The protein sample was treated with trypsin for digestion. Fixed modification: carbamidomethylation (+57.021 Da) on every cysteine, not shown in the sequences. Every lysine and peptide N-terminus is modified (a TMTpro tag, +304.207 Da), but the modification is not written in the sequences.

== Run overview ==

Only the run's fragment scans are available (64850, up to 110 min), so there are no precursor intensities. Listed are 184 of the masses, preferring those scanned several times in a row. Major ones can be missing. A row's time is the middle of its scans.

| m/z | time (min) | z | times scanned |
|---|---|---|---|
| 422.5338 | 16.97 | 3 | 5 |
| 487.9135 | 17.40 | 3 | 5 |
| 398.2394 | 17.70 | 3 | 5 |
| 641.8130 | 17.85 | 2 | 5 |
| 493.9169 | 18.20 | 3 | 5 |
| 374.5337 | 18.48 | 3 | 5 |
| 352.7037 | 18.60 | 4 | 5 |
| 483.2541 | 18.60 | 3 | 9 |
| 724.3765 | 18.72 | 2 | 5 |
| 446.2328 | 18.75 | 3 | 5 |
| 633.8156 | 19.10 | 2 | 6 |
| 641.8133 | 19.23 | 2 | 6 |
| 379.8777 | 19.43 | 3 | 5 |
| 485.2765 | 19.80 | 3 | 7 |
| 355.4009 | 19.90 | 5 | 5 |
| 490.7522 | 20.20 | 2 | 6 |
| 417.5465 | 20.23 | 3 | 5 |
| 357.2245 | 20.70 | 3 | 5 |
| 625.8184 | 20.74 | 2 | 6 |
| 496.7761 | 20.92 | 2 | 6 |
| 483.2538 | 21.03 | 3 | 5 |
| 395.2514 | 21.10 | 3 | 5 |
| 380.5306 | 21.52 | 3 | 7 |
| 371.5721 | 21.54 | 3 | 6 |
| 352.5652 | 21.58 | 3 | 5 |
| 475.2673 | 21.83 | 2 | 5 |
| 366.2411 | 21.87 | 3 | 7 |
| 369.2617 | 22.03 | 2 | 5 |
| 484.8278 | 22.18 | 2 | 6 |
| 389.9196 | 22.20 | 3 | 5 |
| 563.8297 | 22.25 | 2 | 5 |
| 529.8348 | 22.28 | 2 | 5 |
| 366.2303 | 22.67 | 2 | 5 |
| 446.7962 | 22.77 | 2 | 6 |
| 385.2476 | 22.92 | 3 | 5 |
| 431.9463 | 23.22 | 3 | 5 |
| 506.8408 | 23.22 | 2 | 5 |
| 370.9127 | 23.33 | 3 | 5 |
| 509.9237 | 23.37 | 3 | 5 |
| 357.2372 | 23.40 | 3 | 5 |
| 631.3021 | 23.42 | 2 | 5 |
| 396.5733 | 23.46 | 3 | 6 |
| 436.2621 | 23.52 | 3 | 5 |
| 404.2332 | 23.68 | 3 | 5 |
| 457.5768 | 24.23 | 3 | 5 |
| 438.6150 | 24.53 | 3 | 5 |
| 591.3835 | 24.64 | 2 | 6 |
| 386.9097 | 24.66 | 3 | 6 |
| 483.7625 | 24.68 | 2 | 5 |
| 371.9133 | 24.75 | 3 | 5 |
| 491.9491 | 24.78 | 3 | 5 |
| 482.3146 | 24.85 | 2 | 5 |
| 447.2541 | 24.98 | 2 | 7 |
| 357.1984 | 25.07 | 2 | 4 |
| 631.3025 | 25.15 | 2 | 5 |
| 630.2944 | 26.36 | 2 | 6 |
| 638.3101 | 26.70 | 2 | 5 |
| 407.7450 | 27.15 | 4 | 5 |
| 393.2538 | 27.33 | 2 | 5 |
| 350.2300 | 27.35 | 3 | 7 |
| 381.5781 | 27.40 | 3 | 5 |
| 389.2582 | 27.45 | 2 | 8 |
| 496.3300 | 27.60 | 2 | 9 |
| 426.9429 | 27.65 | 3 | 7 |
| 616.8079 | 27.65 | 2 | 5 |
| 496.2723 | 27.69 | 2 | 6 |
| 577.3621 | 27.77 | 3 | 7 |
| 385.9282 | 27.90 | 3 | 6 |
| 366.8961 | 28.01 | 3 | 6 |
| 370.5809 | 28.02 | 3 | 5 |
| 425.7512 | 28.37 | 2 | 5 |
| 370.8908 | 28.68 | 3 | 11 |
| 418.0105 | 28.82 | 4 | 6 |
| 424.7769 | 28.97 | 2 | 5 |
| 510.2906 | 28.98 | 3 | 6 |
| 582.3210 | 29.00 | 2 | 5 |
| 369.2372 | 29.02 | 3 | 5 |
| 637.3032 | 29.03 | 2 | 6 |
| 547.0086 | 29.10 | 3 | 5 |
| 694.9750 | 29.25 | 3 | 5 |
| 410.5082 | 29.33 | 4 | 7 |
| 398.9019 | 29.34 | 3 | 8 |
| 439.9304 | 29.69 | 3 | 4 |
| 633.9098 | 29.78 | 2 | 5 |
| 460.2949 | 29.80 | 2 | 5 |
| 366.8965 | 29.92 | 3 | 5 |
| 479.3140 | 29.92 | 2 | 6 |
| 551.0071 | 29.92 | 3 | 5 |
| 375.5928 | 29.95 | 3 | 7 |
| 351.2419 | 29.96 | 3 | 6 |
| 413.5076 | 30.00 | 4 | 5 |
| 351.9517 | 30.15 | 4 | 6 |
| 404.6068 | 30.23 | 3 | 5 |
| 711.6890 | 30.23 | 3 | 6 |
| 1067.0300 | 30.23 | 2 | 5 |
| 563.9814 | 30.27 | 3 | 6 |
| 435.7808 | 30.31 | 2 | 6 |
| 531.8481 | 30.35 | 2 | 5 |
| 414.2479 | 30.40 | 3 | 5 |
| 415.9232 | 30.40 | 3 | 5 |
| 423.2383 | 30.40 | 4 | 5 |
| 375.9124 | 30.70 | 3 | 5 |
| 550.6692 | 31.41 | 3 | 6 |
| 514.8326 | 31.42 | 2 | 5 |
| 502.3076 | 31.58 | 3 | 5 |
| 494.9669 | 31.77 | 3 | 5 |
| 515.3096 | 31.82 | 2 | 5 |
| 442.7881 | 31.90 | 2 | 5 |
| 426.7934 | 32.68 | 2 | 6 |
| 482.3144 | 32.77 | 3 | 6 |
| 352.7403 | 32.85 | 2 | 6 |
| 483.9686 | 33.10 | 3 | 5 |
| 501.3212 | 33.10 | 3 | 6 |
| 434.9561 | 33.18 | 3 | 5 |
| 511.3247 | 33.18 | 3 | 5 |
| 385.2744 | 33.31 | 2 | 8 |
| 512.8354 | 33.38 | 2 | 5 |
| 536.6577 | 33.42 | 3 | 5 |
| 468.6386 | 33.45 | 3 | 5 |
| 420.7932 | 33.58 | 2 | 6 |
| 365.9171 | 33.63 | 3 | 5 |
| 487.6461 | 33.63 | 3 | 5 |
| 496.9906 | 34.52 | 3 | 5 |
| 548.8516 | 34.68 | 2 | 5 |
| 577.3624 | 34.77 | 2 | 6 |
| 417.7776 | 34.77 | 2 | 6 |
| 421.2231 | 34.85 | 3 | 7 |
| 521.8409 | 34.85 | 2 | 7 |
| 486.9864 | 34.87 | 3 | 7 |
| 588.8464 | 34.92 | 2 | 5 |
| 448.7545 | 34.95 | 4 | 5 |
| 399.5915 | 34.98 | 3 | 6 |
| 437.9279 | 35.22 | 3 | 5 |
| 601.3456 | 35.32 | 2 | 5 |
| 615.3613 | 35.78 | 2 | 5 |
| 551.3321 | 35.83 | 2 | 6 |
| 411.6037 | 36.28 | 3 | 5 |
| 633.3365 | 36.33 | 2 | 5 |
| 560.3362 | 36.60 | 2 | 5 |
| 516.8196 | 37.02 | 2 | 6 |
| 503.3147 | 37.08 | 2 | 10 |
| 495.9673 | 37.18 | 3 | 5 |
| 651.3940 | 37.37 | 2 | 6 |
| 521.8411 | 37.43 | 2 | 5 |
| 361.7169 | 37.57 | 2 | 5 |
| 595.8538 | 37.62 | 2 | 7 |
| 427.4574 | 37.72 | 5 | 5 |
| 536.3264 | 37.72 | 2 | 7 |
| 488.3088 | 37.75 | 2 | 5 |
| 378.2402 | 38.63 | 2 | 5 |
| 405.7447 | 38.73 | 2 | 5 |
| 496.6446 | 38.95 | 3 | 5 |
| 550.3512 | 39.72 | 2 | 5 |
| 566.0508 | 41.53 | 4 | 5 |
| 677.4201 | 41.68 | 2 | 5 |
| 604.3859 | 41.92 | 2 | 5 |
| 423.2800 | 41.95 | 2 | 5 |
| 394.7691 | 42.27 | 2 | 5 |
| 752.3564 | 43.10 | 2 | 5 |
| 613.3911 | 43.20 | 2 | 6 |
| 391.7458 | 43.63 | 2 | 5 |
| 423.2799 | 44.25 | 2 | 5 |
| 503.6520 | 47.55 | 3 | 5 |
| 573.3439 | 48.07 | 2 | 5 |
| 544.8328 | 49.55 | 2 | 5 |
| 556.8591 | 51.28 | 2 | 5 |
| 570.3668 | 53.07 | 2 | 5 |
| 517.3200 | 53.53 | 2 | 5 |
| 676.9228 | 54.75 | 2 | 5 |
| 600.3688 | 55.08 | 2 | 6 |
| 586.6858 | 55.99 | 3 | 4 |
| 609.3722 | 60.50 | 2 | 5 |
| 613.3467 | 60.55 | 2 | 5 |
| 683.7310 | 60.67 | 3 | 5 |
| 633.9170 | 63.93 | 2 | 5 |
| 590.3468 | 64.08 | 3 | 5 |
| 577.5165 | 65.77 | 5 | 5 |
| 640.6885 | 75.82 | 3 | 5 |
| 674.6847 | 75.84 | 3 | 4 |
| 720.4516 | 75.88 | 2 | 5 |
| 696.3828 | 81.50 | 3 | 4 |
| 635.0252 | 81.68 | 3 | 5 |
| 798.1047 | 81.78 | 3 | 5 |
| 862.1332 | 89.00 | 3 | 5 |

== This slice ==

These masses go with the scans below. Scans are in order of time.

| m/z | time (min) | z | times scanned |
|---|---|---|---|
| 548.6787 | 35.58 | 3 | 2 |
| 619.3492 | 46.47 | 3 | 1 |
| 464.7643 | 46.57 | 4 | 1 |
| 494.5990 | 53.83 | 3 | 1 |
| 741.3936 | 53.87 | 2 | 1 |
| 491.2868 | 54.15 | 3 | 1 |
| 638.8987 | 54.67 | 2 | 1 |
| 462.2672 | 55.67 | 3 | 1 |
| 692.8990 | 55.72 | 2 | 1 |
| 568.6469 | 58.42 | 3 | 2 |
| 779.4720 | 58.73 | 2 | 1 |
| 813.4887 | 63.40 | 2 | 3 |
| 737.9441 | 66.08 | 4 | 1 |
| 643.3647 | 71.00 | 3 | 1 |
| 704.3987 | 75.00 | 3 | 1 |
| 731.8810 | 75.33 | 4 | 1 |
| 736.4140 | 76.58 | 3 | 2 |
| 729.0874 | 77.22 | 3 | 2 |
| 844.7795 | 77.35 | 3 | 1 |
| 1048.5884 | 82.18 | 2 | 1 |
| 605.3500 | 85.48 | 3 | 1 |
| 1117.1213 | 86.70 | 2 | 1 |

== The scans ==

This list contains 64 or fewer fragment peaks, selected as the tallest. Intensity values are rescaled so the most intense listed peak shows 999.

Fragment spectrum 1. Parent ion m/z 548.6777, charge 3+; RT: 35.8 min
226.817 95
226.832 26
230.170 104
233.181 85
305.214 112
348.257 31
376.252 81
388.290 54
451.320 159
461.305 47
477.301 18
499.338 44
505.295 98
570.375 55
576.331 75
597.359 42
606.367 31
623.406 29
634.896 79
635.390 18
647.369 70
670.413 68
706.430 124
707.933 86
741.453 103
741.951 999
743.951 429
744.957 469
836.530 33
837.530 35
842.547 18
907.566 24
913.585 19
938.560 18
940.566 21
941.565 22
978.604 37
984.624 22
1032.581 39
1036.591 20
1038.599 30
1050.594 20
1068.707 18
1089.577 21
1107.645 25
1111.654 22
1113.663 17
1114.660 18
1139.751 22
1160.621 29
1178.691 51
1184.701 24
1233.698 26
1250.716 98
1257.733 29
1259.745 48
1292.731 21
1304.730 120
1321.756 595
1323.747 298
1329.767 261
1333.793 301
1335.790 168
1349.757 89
Peak assignments: {"y1": 451.320, "y3++": 499.338, "y4": 1068.707, "y5": 1139.751, "y5++": 570.375, "y6++": 634.896, "b1": 376.252, "b2": 505.295, "b3": 576.331, "b4": 647.369, "b6++": 597.359, "a1": 348.257, "a2": 477.301, "intact tag": 305.214}
Possible identities:
* AEAANKK (prob. 90%)

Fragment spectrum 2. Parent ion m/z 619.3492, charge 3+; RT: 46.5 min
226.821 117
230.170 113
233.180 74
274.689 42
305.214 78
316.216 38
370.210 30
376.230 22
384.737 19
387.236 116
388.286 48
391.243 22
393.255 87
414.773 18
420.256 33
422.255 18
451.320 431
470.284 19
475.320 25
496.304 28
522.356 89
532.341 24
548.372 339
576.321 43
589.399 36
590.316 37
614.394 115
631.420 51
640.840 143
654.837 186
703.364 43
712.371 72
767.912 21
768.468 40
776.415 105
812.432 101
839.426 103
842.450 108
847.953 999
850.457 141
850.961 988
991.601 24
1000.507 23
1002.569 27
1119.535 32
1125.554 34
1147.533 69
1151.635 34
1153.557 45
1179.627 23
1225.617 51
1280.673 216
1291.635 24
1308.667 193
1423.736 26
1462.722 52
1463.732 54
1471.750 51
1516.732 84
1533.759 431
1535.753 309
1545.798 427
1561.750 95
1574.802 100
Peak assignments: {"y1": 451.320, "y2": 548.372, "y2++": 274.689, "y5": 1000.507, "y8": 1225.617, "b2": 475.320, "b3": 631.420, "b3++": 316.216, "b5++": 393.255, "b8": 1179.627, "b8++": 590.316, "b9": 1308.667, "b9++": 654.837, "b10++": 703.364, "b3-NH3": 614.394, "b5-NH3": 768.468, "b5-NH3++": 384.737, "b6-NH3++": 420.256, "b7-NH3": 1002.569, "b9-NH3": 1291.635, "a8": 1151.635, "a9": 1280.673, "intact tag": 305.214}
Possible identities:
* GIRPGAYCEPK (prob. 99%)

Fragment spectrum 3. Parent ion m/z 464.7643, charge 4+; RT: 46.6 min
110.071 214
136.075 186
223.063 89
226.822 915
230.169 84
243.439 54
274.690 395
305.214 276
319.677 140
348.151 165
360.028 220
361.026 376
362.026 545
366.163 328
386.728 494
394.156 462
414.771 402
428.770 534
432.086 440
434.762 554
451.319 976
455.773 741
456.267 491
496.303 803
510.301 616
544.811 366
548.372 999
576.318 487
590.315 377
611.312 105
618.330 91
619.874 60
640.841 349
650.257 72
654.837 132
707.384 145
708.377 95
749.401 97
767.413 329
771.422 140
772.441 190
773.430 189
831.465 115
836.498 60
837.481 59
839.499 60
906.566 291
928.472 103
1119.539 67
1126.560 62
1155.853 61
Same neutral mass as scan 2, at another charge and at about the same time. The peaks in common include scan 2's b8++, b9++, y1, y2 and y2++.
Peak assignments: {"y1": 451.319, "y2": 548.372, "y2++": 274.690, "b6++": 428.770, "b7++": 510.301, "b8++": 590.315, "b9++": 654.837, "b6-NH3": 839.499, "imm(Y)": 136.075, "intact tag": 305.214}
Possible identities:
* GIRPGAYCEPK (prob. 99%)

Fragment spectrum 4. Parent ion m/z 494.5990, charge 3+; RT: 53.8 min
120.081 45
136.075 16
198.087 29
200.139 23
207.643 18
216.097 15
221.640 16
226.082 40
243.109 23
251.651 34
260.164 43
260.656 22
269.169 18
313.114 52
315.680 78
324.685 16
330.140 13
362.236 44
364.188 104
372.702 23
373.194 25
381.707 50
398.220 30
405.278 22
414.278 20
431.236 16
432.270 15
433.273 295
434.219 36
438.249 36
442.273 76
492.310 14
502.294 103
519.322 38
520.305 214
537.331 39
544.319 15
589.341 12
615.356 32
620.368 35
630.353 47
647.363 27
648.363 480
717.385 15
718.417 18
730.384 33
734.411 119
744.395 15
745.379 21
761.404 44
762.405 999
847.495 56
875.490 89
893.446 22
Peak assignments: {"y4": 431.236, "y5": 544.319, "y6": 615.356, "y7": 730.384, "y8": 893.446, "b1": 442.273, "b1++": 221.640, "b2": 589.341, "b4++": 434.219, "a1": 414.278, "imm(F)": 120.081, "imm(Y)": 136.075}
Possible identities:
* HFYDALQGAR (prob. 90%)

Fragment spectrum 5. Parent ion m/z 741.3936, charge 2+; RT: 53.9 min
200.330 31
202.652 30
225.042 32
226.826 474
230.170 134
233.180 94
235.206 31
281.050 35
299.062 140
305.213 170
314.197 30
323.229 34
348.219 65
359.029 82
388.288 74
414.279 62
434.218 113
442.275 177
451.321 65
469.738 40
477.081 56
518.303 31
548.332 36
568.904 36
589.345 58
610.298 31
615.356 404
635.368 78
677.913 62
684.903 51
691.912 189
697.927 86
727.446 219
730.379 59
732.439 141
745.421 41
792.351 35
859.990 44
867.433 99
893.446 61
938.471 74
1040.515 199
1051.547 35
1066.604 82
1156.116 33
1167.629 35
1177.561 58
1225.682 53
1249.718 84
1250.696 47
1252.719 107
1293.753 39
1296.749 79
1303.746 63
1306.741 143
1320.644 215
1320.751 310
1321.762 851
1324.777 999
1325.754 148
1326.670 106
The same neutral mass as scan 4, at another charge and at about the same time. Recurring here: scan 4's b1, b2, y6, y7 and y8.
Peak assignments: {"y6": 615.356, "y7": 730.379, "y8": 893.446, "y9": 1040.515, "b1": 442.275, "b2": 589.345, "b4": 867.433, "b5": 938.471, "b5++": 469.738, "b6": 1051.547, "b8-NH3++": 610.298, "a1": 414.279, "intact tag": 305.213}
Possible identities:
* HFYDALQGAR (prob. 99%)

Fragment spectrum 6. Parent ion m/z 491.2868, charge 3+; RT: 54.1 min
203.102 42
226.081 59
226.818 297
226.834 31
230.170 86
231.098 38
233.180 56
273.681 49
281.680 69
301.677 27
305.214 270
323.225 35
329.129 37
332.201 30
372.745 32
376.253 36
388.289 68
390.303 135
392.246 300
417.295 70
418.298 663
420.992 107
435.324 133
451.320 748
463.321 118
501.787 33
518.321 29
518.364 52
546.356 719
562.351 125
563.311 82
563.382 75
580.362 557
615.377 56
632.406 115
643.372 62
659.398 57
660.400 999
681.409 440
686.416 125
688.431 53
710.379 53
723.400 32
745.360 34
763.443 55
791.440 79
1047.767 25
Peak assignments: {"y1": 451.320, "y2": 580.362, "y3": 681.409, "b1": 418.298, "b2": 546.356, "b3": 660.400, "b4": 791.440, "y2-H2O": 562.351, "y2-H2O++": 281.680, "y3-H2O++": 332.201, "b3-NH3": 643.372, "a1": 390.303, "a2": 518.364, "a3": 632.406, "a4": 763.443, "int. TE-CO": 203.102, "int. TE": 231.098, "intact tag": 305.214}
Possible identities:
* LQNMTEK (prob. 99%)

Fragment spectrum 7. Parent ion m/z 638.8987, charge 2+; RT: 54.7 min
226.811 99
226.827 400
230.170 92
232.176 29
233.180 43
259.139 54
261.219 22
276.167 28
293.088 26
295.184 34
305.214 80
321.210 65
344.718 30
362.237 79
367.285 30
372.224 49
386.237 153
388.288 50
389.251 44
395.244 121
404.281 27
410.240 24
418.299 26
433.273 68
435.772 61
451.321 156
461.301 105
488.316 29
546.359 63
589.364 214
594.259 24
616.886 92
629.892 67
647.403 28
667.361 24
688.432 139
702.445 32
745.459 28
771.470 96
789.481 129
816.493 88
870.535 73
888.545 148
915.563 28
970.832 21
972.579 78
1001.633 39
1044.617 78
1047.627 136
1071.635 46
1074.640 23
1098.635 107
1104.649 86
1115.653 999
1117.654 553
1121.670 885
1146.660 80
Peak assignments: {"y2": 276.167, "y3": 389.251, "y4": 488.316, "y5++": 295.184, "y6++": 344.718, "y7": 816.493, "y8": 915.563, "b1": 362.237, "b2": 461.301, "b3": 589.364, "b4": 688.432, "b5": 789.481, "b6": 888.545, "b7": 1001.633, "y2-NH3": 259.139, "y3-NH3": 372.224, "b5-H2O": 771.470, "b6-H2O": 870.535, "precursor-H2O++": 629.892, "intact tag": 305.214}
Possible identities:
* GVQVTVITR (prob. 99%)

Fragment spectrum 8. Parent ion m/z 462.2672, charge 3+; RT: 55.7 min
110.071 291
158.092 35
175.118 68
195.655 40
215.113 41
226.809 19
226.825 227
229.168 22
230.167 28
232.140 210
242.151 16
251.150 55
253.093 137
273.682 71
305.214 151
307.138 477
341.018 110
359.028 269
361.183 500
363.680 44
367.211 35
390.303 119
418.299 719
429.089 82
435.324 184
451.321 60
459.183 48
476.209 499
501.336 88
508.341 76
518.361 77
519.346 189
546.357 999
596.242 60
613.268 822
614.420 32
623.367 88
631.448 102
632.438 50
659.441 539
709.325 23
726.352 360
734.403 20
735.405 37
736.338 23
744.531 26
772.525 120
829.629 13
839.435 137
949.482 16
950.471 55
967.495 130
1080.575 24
Peak assignments: {"y1": 175.118, "y2": 232.140, "y3": 361.183, "y4": 476.209, "y5": 613.268, "y5++": 307.138, "y6": 726.352, "y6++": 363.680, "y7": 839.435, "y8": 967.495, "b1": 418.299, "b2": 546.357, "b3": 659.441, "b4": 772.525, "y1-NH3": 158.092, "y2-NH3": 215.113, "y4-NH3": 459.183, "y5-NH3": 596.242, "y6-NH3": 709.325, "y8-H2O": 949.482, "y8-NH3": 950.471, "a1": 390.303, "a2": 518.361, "a3": 631.448, "a4": 744.531, "int. QL": 242.151, "int. LH": 251.150, "int. HD": 253.093, "imm(H)": 110.071, "intact tag": 305.214}
Possible identities:
* LQLLHDEGR (prob. 99%)

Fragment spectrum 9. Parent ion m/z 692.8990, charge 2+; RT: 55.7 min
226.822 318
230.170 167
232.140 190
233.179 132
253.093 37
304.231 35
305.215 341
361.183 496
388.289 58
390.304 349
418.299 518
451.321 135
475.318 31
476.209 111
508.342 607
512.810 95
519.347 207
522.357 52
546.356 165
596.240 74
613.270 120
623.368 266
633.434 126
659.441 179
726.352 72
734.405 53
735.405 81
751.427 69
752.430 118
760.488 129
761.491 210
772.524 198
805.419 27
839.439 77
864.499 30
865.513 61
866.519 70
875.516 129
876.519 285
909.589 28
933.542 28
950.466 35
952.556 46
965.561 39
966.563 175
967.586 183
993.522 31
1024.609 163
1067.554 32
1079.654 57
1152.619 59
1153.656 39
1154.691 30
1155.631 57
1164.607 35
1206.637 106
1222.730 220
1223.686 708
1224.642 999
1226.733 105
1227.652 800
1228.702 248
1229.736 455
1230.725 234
The same neutral mass as scan 8, in a different charge state and at about the same time. Recurring here: that scan's b3, b4, y2, y3, y4, y5, y6 and y7.
Peak assignments: {"y2": 232.140, "y3": 361.183, "y4": 476.209, "y5": 613.270, "y6": 726.352, "y7": 839.439, "b1": 418.299, "b2": 546.356, "b3": 659.441, "b4": 772.524, "b5": 909.589, "b6": 1024.609, "b6++": 512.810, "b7": 1153.656, "y5-NH3": 596.240, "y8-NH3": 950.466, "a1": 390.304, "intact tag": 305.215}
Possible identities:
* LQLLHDEGR (prob. 99%)

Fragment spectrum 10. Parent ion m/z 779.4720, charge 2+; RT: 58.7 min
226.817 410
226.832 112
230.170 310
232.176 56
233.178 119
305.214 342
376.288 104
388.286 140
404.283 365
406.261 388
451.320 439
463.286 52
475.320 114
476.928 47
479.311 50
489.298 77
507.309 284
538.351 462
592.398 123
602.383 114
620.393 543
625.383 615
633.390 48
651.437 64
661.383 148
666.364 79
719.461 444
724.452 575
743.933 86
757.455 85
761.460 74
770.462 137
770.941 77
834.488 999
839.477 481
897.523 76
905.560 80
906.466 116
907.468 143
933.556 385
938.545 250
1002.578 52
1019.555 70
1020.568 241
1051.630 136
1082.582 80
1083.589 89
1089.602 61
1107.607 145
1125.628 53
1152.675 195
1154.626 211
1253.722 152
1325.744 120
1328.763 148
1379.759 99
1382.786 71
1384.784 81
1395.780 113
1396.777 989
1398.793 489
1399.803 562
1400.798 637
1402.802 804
Peak assignments: {"y1": 451.320, "y2": 538.351, "y3": 625.383, "y4": 724.452, "y5": 839.477, "y6": 938.545, "y7": 1051.630, "y8": 1152.675, "b1": 406.261, "b2": 507.309, "b3": 620.393, "b4": 719.461, "b5": 834.488, "b6": 933.556, "b2-H2O": 489.298, "b3-H2O": 602.383, "b7-H2O": 1002.578, "b8-H2O": 1089.602, "a2": 479.311, "a3": 592.398, "a6": 905.560, "precursor-H2O++": 770.462, "intact tag": 305.214}
Possible identities:
* TTLVDVSSK (prob. 99%)
Probably mixed in: VAGEMNLSK/2 at m/z 778.95, with b2 475.320, y3 651.437, b4 661.383, b6 906.466, b7 1019.555, y7 1082.582

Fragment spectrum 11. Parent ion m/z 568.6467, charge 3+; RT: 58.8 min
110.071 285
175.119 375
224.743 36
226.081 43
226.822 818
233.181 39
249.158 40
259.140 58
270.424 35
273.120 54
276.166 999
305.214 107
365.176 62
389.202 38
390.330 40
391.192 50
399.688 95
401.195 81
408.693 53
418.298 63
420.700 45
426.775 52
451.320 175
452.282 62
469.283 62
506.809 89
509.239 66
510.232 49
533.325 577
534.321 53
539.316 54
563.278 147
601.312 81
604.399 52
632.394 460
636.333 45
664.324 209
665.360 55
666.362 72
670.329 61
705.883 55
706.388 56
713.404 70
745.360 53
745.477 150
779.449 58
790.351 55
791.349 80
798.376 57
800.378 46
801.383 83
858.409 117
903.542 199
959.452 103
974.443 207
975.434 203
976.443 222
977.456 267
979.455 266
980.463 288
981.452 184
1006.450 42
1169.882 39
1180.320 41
Peak assignments: {"y1": 175.119, "y2": 276.166, "y3": 391.192, "y5": 563.278, "y6": 664.324, "y7": 801.383, "y7++": 401.195, "y8": 858.409, "y9": 959.452, "b1": 418.298, "b2": 533.325, "b3": 632.394, "b4": 745.477, "b6": 903.542, "y2-NH3": 259.140, "y8-H2O++": 420.700, "b11-H2O++": 705.883, "a3": 604.399, "imm(H)": 110.071, "intact tag": 305.214, "b11-H2O++ 13C": 706.388}
Possible identities:
* LDVLTGHTATN[+0.9840]TR (prob. 99%)

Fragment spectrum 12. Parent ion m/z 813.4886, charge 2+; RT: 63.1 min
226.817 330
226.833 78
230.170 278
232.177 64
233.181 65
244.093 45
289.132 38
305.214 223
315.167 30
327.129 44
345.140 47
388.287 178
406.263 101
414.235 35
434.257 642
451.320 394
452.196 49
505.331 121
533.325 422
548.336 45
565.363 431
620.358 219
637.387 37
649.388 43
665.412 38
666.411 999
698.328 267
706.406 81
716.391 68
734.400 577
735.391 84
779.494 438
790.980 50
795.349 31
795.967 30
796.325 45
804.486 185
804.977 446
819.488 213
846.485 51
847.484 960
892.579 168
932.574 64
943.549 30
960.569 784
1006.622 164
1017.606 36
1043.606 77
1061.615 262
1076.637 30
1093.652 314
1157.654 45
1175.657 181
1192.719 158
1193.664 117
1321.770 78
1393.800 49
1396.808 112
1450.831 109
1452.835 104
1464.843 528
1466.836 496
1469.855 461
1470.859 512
Peak assignments: {"y1": 451.320, "y2": 565.363, "y3": 666.411, "y4": 779.494, "y5": 892.579, "y6": 1006.622, "y7": 1093.652, "y8": 1192.719, "b1": 434.257, "b2": 533.325, "b3": 620.358, "b4": 734.400, "b5": 847.484, "b6": 960.569, "b7": 1061.615, "b8": 1175.657, "y2-NH3": 548.336, "y3-NH3": 649.388, "y7-NH3": 1076.637, "b4-H2O": 716.391, "b6-NH3": 943.549, "b7-H2O": 1043.606, "b8-H2O": 1157.654, "a1": 406.263, "a2": 505.331, "a4": 706.406, "a5": 819.488, "a6": 932.574, "precursor-H2O++": 804.486, "precursor-NH3++": 804.977, "int. SNL": 315.167, "int. VSNL": 414.235, "intact tag": 305.214}
Possible identities:
* EVSNLITNK (prob. 99%)

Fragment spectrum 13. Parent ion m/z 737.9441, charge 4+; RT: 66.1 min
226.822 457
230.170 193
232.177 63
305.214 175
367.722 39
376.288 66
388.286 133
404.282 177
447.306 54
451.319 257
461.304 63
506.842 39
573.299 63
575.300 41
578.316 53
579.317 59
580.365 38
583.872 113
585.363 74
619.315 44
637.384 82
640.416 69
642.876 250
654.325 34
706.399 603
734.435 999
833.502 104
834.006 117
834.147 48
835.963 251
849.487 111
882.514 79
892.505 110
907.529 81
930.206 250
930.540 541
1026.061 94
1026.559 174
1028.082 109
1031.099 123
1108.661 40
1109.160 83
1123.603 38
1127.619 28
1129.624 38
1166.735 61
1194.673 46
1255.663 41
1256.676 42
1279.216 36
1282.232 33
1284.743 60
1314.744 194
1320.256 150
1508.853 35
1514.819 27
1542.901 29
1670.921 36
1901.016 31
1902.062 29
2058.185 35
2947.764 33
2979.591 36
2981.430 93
Peak assignments: {"y1": 451.319, "y2": 580.365, "y3": 637.384, "y4": 734.435, "y4++": 367.722, "y5": 1166.735, "y5++": 583.872, "y6++": 640.416, "y10++": 833.502, "b1": 404.282, "b2": 461.304, "b3++": 447.306, "b5++": 585.363, "a1": 376.288, "intact tag": 305.214, "y10++ 13C": 834.006}
Possible identities:
* VGKFENGSIEIKPGEK (prob. 99%)

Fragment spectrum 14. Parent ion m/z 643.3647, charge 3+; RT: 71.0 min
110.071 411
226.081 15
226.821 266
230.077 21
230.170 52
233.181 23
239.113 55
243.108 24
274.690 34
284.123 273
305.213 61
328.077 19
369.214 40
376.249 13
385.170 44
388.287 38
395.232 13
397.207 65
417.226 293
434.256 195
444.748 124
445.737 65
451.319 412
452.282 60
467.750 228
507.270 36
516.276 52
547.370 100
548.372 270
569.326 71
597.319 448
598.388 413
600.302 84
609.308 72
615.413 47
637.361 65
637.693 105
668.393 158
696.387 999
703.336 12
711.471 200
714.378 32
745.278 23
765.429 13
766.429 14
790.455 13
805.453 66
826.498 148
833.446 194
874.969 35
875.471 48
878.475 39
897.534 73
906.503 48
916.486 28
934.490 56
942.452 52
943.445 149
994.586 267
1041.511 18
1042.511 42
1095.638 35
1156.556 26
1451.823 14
Peak assignments: {"y1": 451.319, "y2": 598.388, "y3": 711.471, "y4": 826.498, "y5": 897.534, "y6": 994.586, "y7": 1095.638, "b1": 434.256, "b2": 597.319, "b3": 696.387, "b4": 833.446, "b4++": 417.226, "b5": 934.490, "b5++": 467.750, "b6++": 516.276, "b8++": 609.308, "b5-H2O": 916.486, "b6-H2O++": 507.270, "b8-H2O++": 600.302, "a2": 569.326, "a3": 668.393, "a4": 805.453, "a5": 906.503, "precursor-H2O+++": 637.361, "precursor-NH3+++": 637.693, "int. HT": 239.113, "int. PAD": 284.123, "int. TPAD": 385.170, "int. PADL": 397.207, "imm(H)": 110.071, "intact tag": 305.213}
Possible identities:
* EYVHTPADLFK (prob. 99%)
Probably mixed in: FFDNDVNQVPK/3 at m/z 644.35, with y2 548.372, b3 714.378, b5 943.445, b6 1042.511, b7 1156.556

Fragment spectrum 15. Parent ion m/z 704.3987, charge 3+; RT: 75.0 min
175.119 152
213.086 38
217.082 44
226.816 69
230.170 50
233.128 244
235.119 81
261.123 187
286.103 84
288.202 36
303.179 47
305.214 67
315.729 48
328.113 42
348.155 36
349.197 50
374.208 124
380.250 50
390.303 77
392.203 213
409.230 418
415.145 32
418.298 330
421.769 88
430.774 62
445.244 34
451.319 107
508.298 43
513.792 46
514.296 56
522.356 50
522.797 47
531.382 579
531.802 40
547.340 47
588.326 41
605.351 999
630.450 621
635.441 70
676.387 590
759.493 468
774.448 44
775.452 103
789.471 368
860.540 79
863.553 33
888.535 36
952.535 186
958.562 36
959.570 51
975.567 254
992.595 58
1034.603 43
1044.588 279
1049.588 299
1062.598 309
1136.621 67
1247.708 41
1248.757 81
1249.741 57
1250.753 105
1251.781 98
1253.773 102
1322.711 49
Peak assignments: {"y1": 175.119, "y3": 409.230, "y4": 508.298, "y5": 605.351, "y5++": 303.179, "y6": 676.387, "y7": 789.471, "y8": 952.535, "y9": 1049.588, "y10": 1136.621, "b1": 418.298, "b2": 531.382, "b3": 630.450, "b4": 759.493, "b5": 860.540, "b6": 975.567, "b7": 1062.598, "b9": 1322.711, "y3-NH3": 392.203, "y5-NH3": 588.326, "b7-H2O": 1044.588, "a1": 390.303, "a7": 1034.603, "int. TD": 217.082, "int. PY-CO": 233.128, "int. PH": 235.119, "int. PY": 261.123, "int. SPY": 348.155, "int. PYL": 374.208, "int. PYLA": 445.244, "intact tag": 305.214}
Possible identities:
* LLVETDSPYLAPVPHR (prob. 99%)

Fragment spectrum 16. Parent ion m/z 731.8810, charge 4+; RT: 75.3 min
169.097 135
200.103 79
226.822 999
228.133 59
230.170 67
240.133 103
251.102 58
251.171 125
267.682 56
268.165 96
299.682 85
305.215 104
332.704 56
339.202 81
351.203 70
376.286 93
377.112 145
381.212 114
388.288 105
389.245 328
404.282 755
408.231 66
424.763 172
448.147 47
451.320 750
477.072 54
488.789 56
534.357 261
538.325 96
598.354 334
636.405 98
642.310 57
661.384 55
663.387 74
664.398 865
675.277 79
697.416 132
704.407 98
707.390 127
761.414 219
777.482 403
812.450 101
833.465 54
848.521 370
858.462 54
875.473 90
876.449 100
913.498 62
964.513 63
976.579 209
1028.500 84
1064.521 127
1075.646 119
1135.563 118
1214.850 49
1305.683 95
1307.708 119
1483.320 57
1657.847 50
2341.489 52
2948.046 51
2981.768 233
Peak assignments: {"y1": 451.320, "y2": 598.354, "y2++": 299.682, "y3": 761.414, "y3++": 381.212, "y4": 876.449, "y6": 1064.521, "y7": 1135.563, "b1": 404.282, "b3": 664.398, "b4": 777.482, "b5": 848.521, "b6": 976.579, "b7": 1075.646, "y2-CH4SO": 534.357, "y2-CH4SO++": 267.682, "y3-CH4SO": 697.416, "y4-CH4SO": 812.450, "y5-CH4SO": 913.498, "a1": 376.286, "a3": 636.405, "int. AP": 169.097, "int. AQ": 200.103, "int. QV": 228.133, "int. APA": 240.133, "int. PAV": 268.165, "int. APAV": 339.202, "int. M[+15.9949]ND": 377.112, "int. M[+15.9949]NDA": 448.147, "intact tag": 305.215}
Possible identities:
* VPYIAQVM[+15.9949]NDAPAVASTDYM[+15.9949]K (prob. 99%)

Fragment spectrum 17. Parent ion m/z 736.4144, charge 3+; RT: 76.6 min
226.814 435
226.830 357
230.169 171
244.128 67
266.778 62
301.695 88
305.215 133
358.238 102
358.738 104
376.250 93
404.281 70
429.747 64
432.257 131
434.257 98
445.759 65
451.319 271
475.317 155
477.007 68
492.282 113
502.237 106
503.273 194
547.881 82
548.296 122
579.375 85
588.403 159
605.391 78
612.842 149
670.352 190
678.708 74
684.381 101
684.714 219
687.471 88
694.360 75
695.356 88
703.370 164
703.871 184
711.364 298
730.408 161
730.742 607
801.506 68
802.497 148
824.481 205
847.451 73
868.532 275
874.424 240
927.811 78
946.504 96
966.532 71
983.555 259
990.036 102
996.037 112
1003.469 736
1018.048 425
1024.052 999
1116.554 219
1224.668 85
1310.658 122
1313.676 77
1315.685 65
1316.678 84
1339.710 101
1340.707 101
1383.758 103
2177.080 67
Peak assignments: {"y4": 868.532, "y5": 983.555, "y5++": 492.282, "y9++": 703.370, "b1": 376.250, "b2": 475.317, "b3": 588.403, "b4": 687.471, "b5": 802.497, "b9": 1224.668, "b10": 1339.710, "y5-NH3": 966.532, "y9-H2O++": 694.360, "precursor-H2O+++": 730.408, "precursor-NH3+++": 730.742, "intact tag": 305.215, "y9++ 13C": 703.871, "b10 13C": 1340.707}
Possible identities:
* AVLVDSVVDDKFNR plus a sodium ion in place of a proton (+21.982 Da), site not determined (prob. 90%)

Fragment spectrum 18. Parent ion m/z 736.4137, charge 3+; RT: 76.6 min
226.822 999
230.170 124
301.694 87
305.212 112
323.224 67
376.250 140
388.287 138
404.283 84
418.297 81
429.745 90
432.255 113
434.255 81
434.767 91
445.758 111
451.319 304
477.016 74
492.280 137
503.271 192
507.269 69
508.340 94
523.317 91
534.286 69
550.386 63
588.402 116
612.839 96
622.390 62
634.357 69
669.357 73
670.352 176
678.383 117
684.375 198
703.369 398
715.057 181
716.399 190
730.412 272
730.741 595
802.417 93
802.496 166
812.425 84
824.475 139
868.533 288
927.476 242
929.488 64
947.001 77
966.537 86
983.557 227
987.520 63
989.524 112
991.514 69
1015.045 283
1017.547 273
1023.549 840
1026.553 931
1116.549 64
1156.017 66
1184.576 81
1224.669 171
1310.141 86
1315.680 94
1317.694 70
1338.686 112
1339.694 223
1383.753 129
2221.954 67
Peak assignments: {"y4": 868.533, "y4++": 434.767, "y5": 983.557, "y5++": 492.280, "y9++": 703.369, "b1": 376.250, "b3": 588.402, "b5": 802.496, "b9": 1224.669, "b10": 1339.694, "y5-NH3": 966.537, "precursor-H2O+++": 730.412, "precursor-NH3+++": 730.741, "intact tag": 305.212}
Possible identities:
* AVLVDSVVDDKFNR, carrying a sodium ion in place of a proton (+21.982 Da) at an undetermined site (prob. 40%)

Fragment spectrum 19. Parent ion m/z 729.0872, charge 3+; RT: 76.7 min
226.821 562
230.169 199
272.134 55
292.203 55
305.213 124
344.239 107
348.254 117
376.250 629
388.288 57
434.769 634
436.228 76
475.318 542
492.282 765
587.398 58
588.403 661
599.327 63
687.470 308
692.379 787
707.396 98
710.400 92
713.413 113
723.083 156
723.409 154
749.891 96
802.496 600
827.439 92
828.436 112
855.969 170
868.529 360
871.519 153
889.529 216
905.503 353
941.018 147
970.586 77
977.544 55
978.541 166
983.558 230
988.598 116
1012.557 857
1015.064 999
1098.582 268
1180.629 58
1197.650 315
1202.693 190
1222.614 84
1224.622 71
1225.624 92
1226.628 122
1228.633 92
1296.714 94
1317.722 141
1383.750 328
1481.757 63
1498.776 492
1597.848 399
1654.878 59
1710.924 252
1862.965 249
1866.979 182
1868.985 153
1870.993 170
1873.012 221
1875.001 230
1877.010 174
Relative to scan 17, this peptide measures about 21.98 Da lighter. Recurring here: scan 17's b1, b2, b3, b4, b5, y4, y5 and y5++. Shifted by that mass, divided by the ion's charge: scan 17's b9 to 1202.693, b10 to 1317.722, y9++ to 692.379.
Peak assignments: {"y3": 436.228, "y4": 868.529, "y4++": 434.769, "y5": 983.558, "y5++": 492.282, "y6": 1098.582, "y7": 1197.650, "y7++": 599.327, "y8": 1296.714, "y9": 1383.750, "y9++": 692.379, "y10": 1498.776, "y10++": 749.891, "y11": 1597.848, "y12": 1710.924, "y12++": 855.969, "y13++": 905.503, "b1": 376.250, "b2": 475.318, "b3": 588.403, "b4": 687.470, "b5": 802.496, "b6": 889.529, "b7": 988.598, "b9": 1202.693, "b10": 1317.722, "y2-NH3": 272.134, "y7-NH3": 1180.629, "y10-NH3": 1481.757, "b6-H2O": 871.519, "b7-H2O": 970.586, "a1": 348.254, "precursor-H2O+++": 723.083, "precursor-NH3+++": 723.409, "intact tag": 305.213}
Possible identities:
* AVLVDSVVDDKFNR (prob. 99%)

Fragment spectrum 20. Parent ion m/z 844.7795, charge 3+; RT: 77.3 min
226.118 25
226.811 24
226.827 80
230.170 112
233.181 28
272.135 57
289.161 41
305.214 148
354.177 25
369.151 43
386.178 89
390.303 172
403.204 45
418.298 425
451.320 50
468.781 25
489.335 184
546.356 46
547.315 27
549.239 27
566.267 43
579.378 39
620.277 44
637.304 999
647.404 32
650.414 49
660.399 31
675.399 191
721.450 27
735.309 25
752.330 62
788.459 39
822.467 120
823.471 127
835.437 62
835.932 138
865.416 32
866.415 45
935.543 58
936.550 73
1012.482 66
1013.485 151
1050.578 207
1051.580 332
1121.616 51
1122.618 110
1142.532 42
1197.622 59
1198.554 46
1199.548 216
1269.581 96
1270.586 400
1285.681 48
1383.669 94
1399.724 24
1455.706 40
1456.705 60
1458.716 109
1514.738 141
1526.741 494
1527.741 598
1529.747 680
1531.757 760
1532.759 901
Peak assignments: {"y1": 451.320, "y2": 579.378, "y3": 650.414, "y4": 721.450, "b2": 547.315, "b3": 660.399, "b4": 788.459, "b7": 1197.622, "intact tag": 305.214}
Possible identities:
* NQIQFFDPQQMEAAQK with an M+1 precursor (prob. 85%)

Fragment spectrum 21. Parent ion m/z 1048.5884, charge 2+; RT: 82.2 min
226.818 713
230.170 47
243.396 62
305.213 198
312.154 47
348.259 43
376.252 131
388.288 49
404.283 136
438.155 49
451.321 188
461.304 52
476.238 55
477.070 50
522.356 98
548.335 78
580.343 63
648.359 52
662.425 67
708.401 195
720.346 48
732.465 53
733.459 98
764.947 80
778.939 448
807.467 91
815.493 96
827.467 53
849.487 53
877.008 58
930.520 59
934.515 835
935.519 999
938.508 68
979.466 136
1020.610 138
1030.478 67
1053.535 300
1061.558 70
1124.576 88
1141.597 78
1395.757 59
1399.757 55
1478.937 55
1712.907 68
Peak assignments: {"b1": 376.252, "b3": 580.343, "b4": 708.401, "b5": 807.467, "b6": 938.508, "b7": 1053.535, "b8": 1124.576, "b9++": 778.939, "b10++": 827.467, "b11++": 877.008, "b12++": 934.515, "a1": 348.259, "int. PVD": 312.154, "intact tag": 305.213}
Possible identities:
* AGFQVMDAKPVDPL (prob. 99%)

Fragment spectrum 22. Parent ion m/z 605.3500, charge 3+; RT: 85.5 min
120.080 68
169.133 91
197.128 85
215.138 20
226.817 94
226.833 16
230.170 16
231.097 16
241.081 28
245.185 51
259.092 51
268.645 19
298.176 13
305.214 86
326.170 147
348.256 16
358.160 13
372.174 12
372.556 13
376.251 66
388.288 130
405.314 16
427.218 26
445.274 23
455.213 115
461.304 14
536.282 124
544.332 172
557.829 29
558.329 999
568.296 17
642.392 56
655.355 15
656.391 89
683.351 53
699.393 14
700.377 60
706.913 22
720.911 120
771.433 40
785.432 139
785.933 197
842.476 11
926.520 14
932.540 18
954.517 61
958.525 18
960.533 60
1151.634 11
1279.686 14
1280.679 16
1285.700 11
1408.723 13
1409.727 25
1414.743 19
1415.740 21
Peak assignments: {"y2": 245.185, "y6": 699.393, "b1": 376.251, "b2": 536.282, "b3": 683.351, "b4++": 558.329, "b6++": 656.391, "b7++": 720.911, "b8++": 785.432, "a1": 348.256, "a3": 655.355, "int. PV-CO": 169.133, "int. PV": 197.128, "int. EE-CO": 231.097, "int. EE-H2O": 241.081, "int. EE": 259.092, "int. PVE": 326.170, "int. VEE": 358.160, "int. EEL": 372.174, "int. PVEE": 455.213, "int. PVEEL": 568.296, "imm(F)": 120.080, "intact tag": 305.214, "b8++ 13C": 785.933}
Possible identities:
* ACFKPVEELL (prob. 99%)

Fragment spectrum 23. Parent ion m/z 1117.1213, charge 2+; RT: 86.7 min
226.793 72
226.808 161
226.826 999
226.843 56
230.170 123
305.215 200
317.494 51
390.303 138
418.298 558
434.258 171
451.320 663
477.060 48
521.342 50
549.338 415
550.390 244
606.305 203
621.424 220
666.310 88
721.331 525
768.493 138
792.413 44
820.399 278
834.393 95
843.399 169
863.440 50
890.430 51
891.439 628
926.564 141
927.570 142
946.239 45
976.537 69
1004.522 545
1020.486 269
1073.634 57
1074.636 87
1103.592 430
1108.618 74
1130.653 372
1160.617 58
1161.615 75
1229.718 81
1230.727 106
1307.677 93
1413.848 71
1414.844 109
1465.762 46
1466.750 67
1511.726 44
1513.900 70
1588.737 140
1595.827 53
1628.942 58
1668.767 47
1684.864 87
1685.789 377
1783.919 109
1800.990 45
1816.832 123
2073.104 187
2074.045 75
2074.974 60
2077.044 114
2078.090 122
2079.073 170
Peak assignments: {"y1": 451.320, "y2": 550.390, "y3": 621.424, "y4": 768.493, "y6": 926.564, "y7": 1073.634, "y8": 1130.653, "y9": 1229.718, "y11": 1413.848, "b1": 434.258, "b3": 606.305, "b4": 721.331, "b5": 820.399, "b6": 891.439, "b7": 1004.522, "b8": 1103.592, "b9": 1160.617, "b10": 1307.677, "b12": 1465.762, "a6": 863.440, "precursor-NH3++": 1108.618, "intact tag": 305.215, "y6 13C": 927.570, "b9 13C": 1161.615, "y9 13C": 1230.727, "y11 13C": 1414.844}
Possible identities:
* EGDDVALVGFGTFAVK (prob. 99%)

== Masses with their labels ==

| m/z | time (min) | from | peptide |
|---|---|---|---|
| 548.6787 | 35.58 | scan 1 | AEAANKK |
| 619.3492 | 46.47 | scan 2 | GIRPGAYCEPK |
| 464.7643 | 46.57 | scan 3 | GIRPGAYCEPK |
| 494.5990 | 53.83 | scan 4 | HFYDALQGAR |
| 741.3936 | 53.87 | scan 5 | HFYDALQGAR |
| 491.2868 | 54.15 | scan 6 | LQNMTEK |
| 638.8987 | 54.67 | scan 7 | GVQVTVITR |
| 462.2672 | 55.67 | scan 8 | LQLLHDEGR |
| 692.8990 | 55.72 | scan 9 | LQLLHDEGR |
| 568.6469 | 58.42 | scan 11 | LDVLTGHTATN[+0.9840]TR |
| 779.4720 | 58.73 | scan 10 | TTLVDVSSK |
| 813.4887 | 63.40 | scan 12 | EVSNLITNK |
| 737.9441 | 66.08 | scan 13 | VGKFENGSIEIKPGEK |
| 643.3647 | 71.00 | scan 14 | EYVHTPADLFK |
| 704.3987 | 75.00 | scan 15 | LLVETDSPYLAPVPHR |
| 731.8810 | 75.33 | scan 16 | VPYIAQVM[+15.9949]NDAPAVASTDYM[+15.9949]K |
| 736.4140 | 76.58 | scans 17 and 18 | AVLVDSVVDDKFNR and a sodium ion in place of a proton (+21.982 Da), position not fixed by the fragments |
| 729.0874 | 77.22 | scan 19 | AVLVDSVVDDKFNR |
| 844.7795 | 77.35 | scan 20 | NQIQFFDPQQMEAAQK with an M+1 precursor |
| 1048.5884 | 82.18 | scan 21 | AGFQVMDAKPVDPL |
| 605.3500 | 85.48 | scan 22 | ACFKPVEELL |
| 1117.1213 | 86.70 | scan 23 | EGDDVALVGFGTFAVK |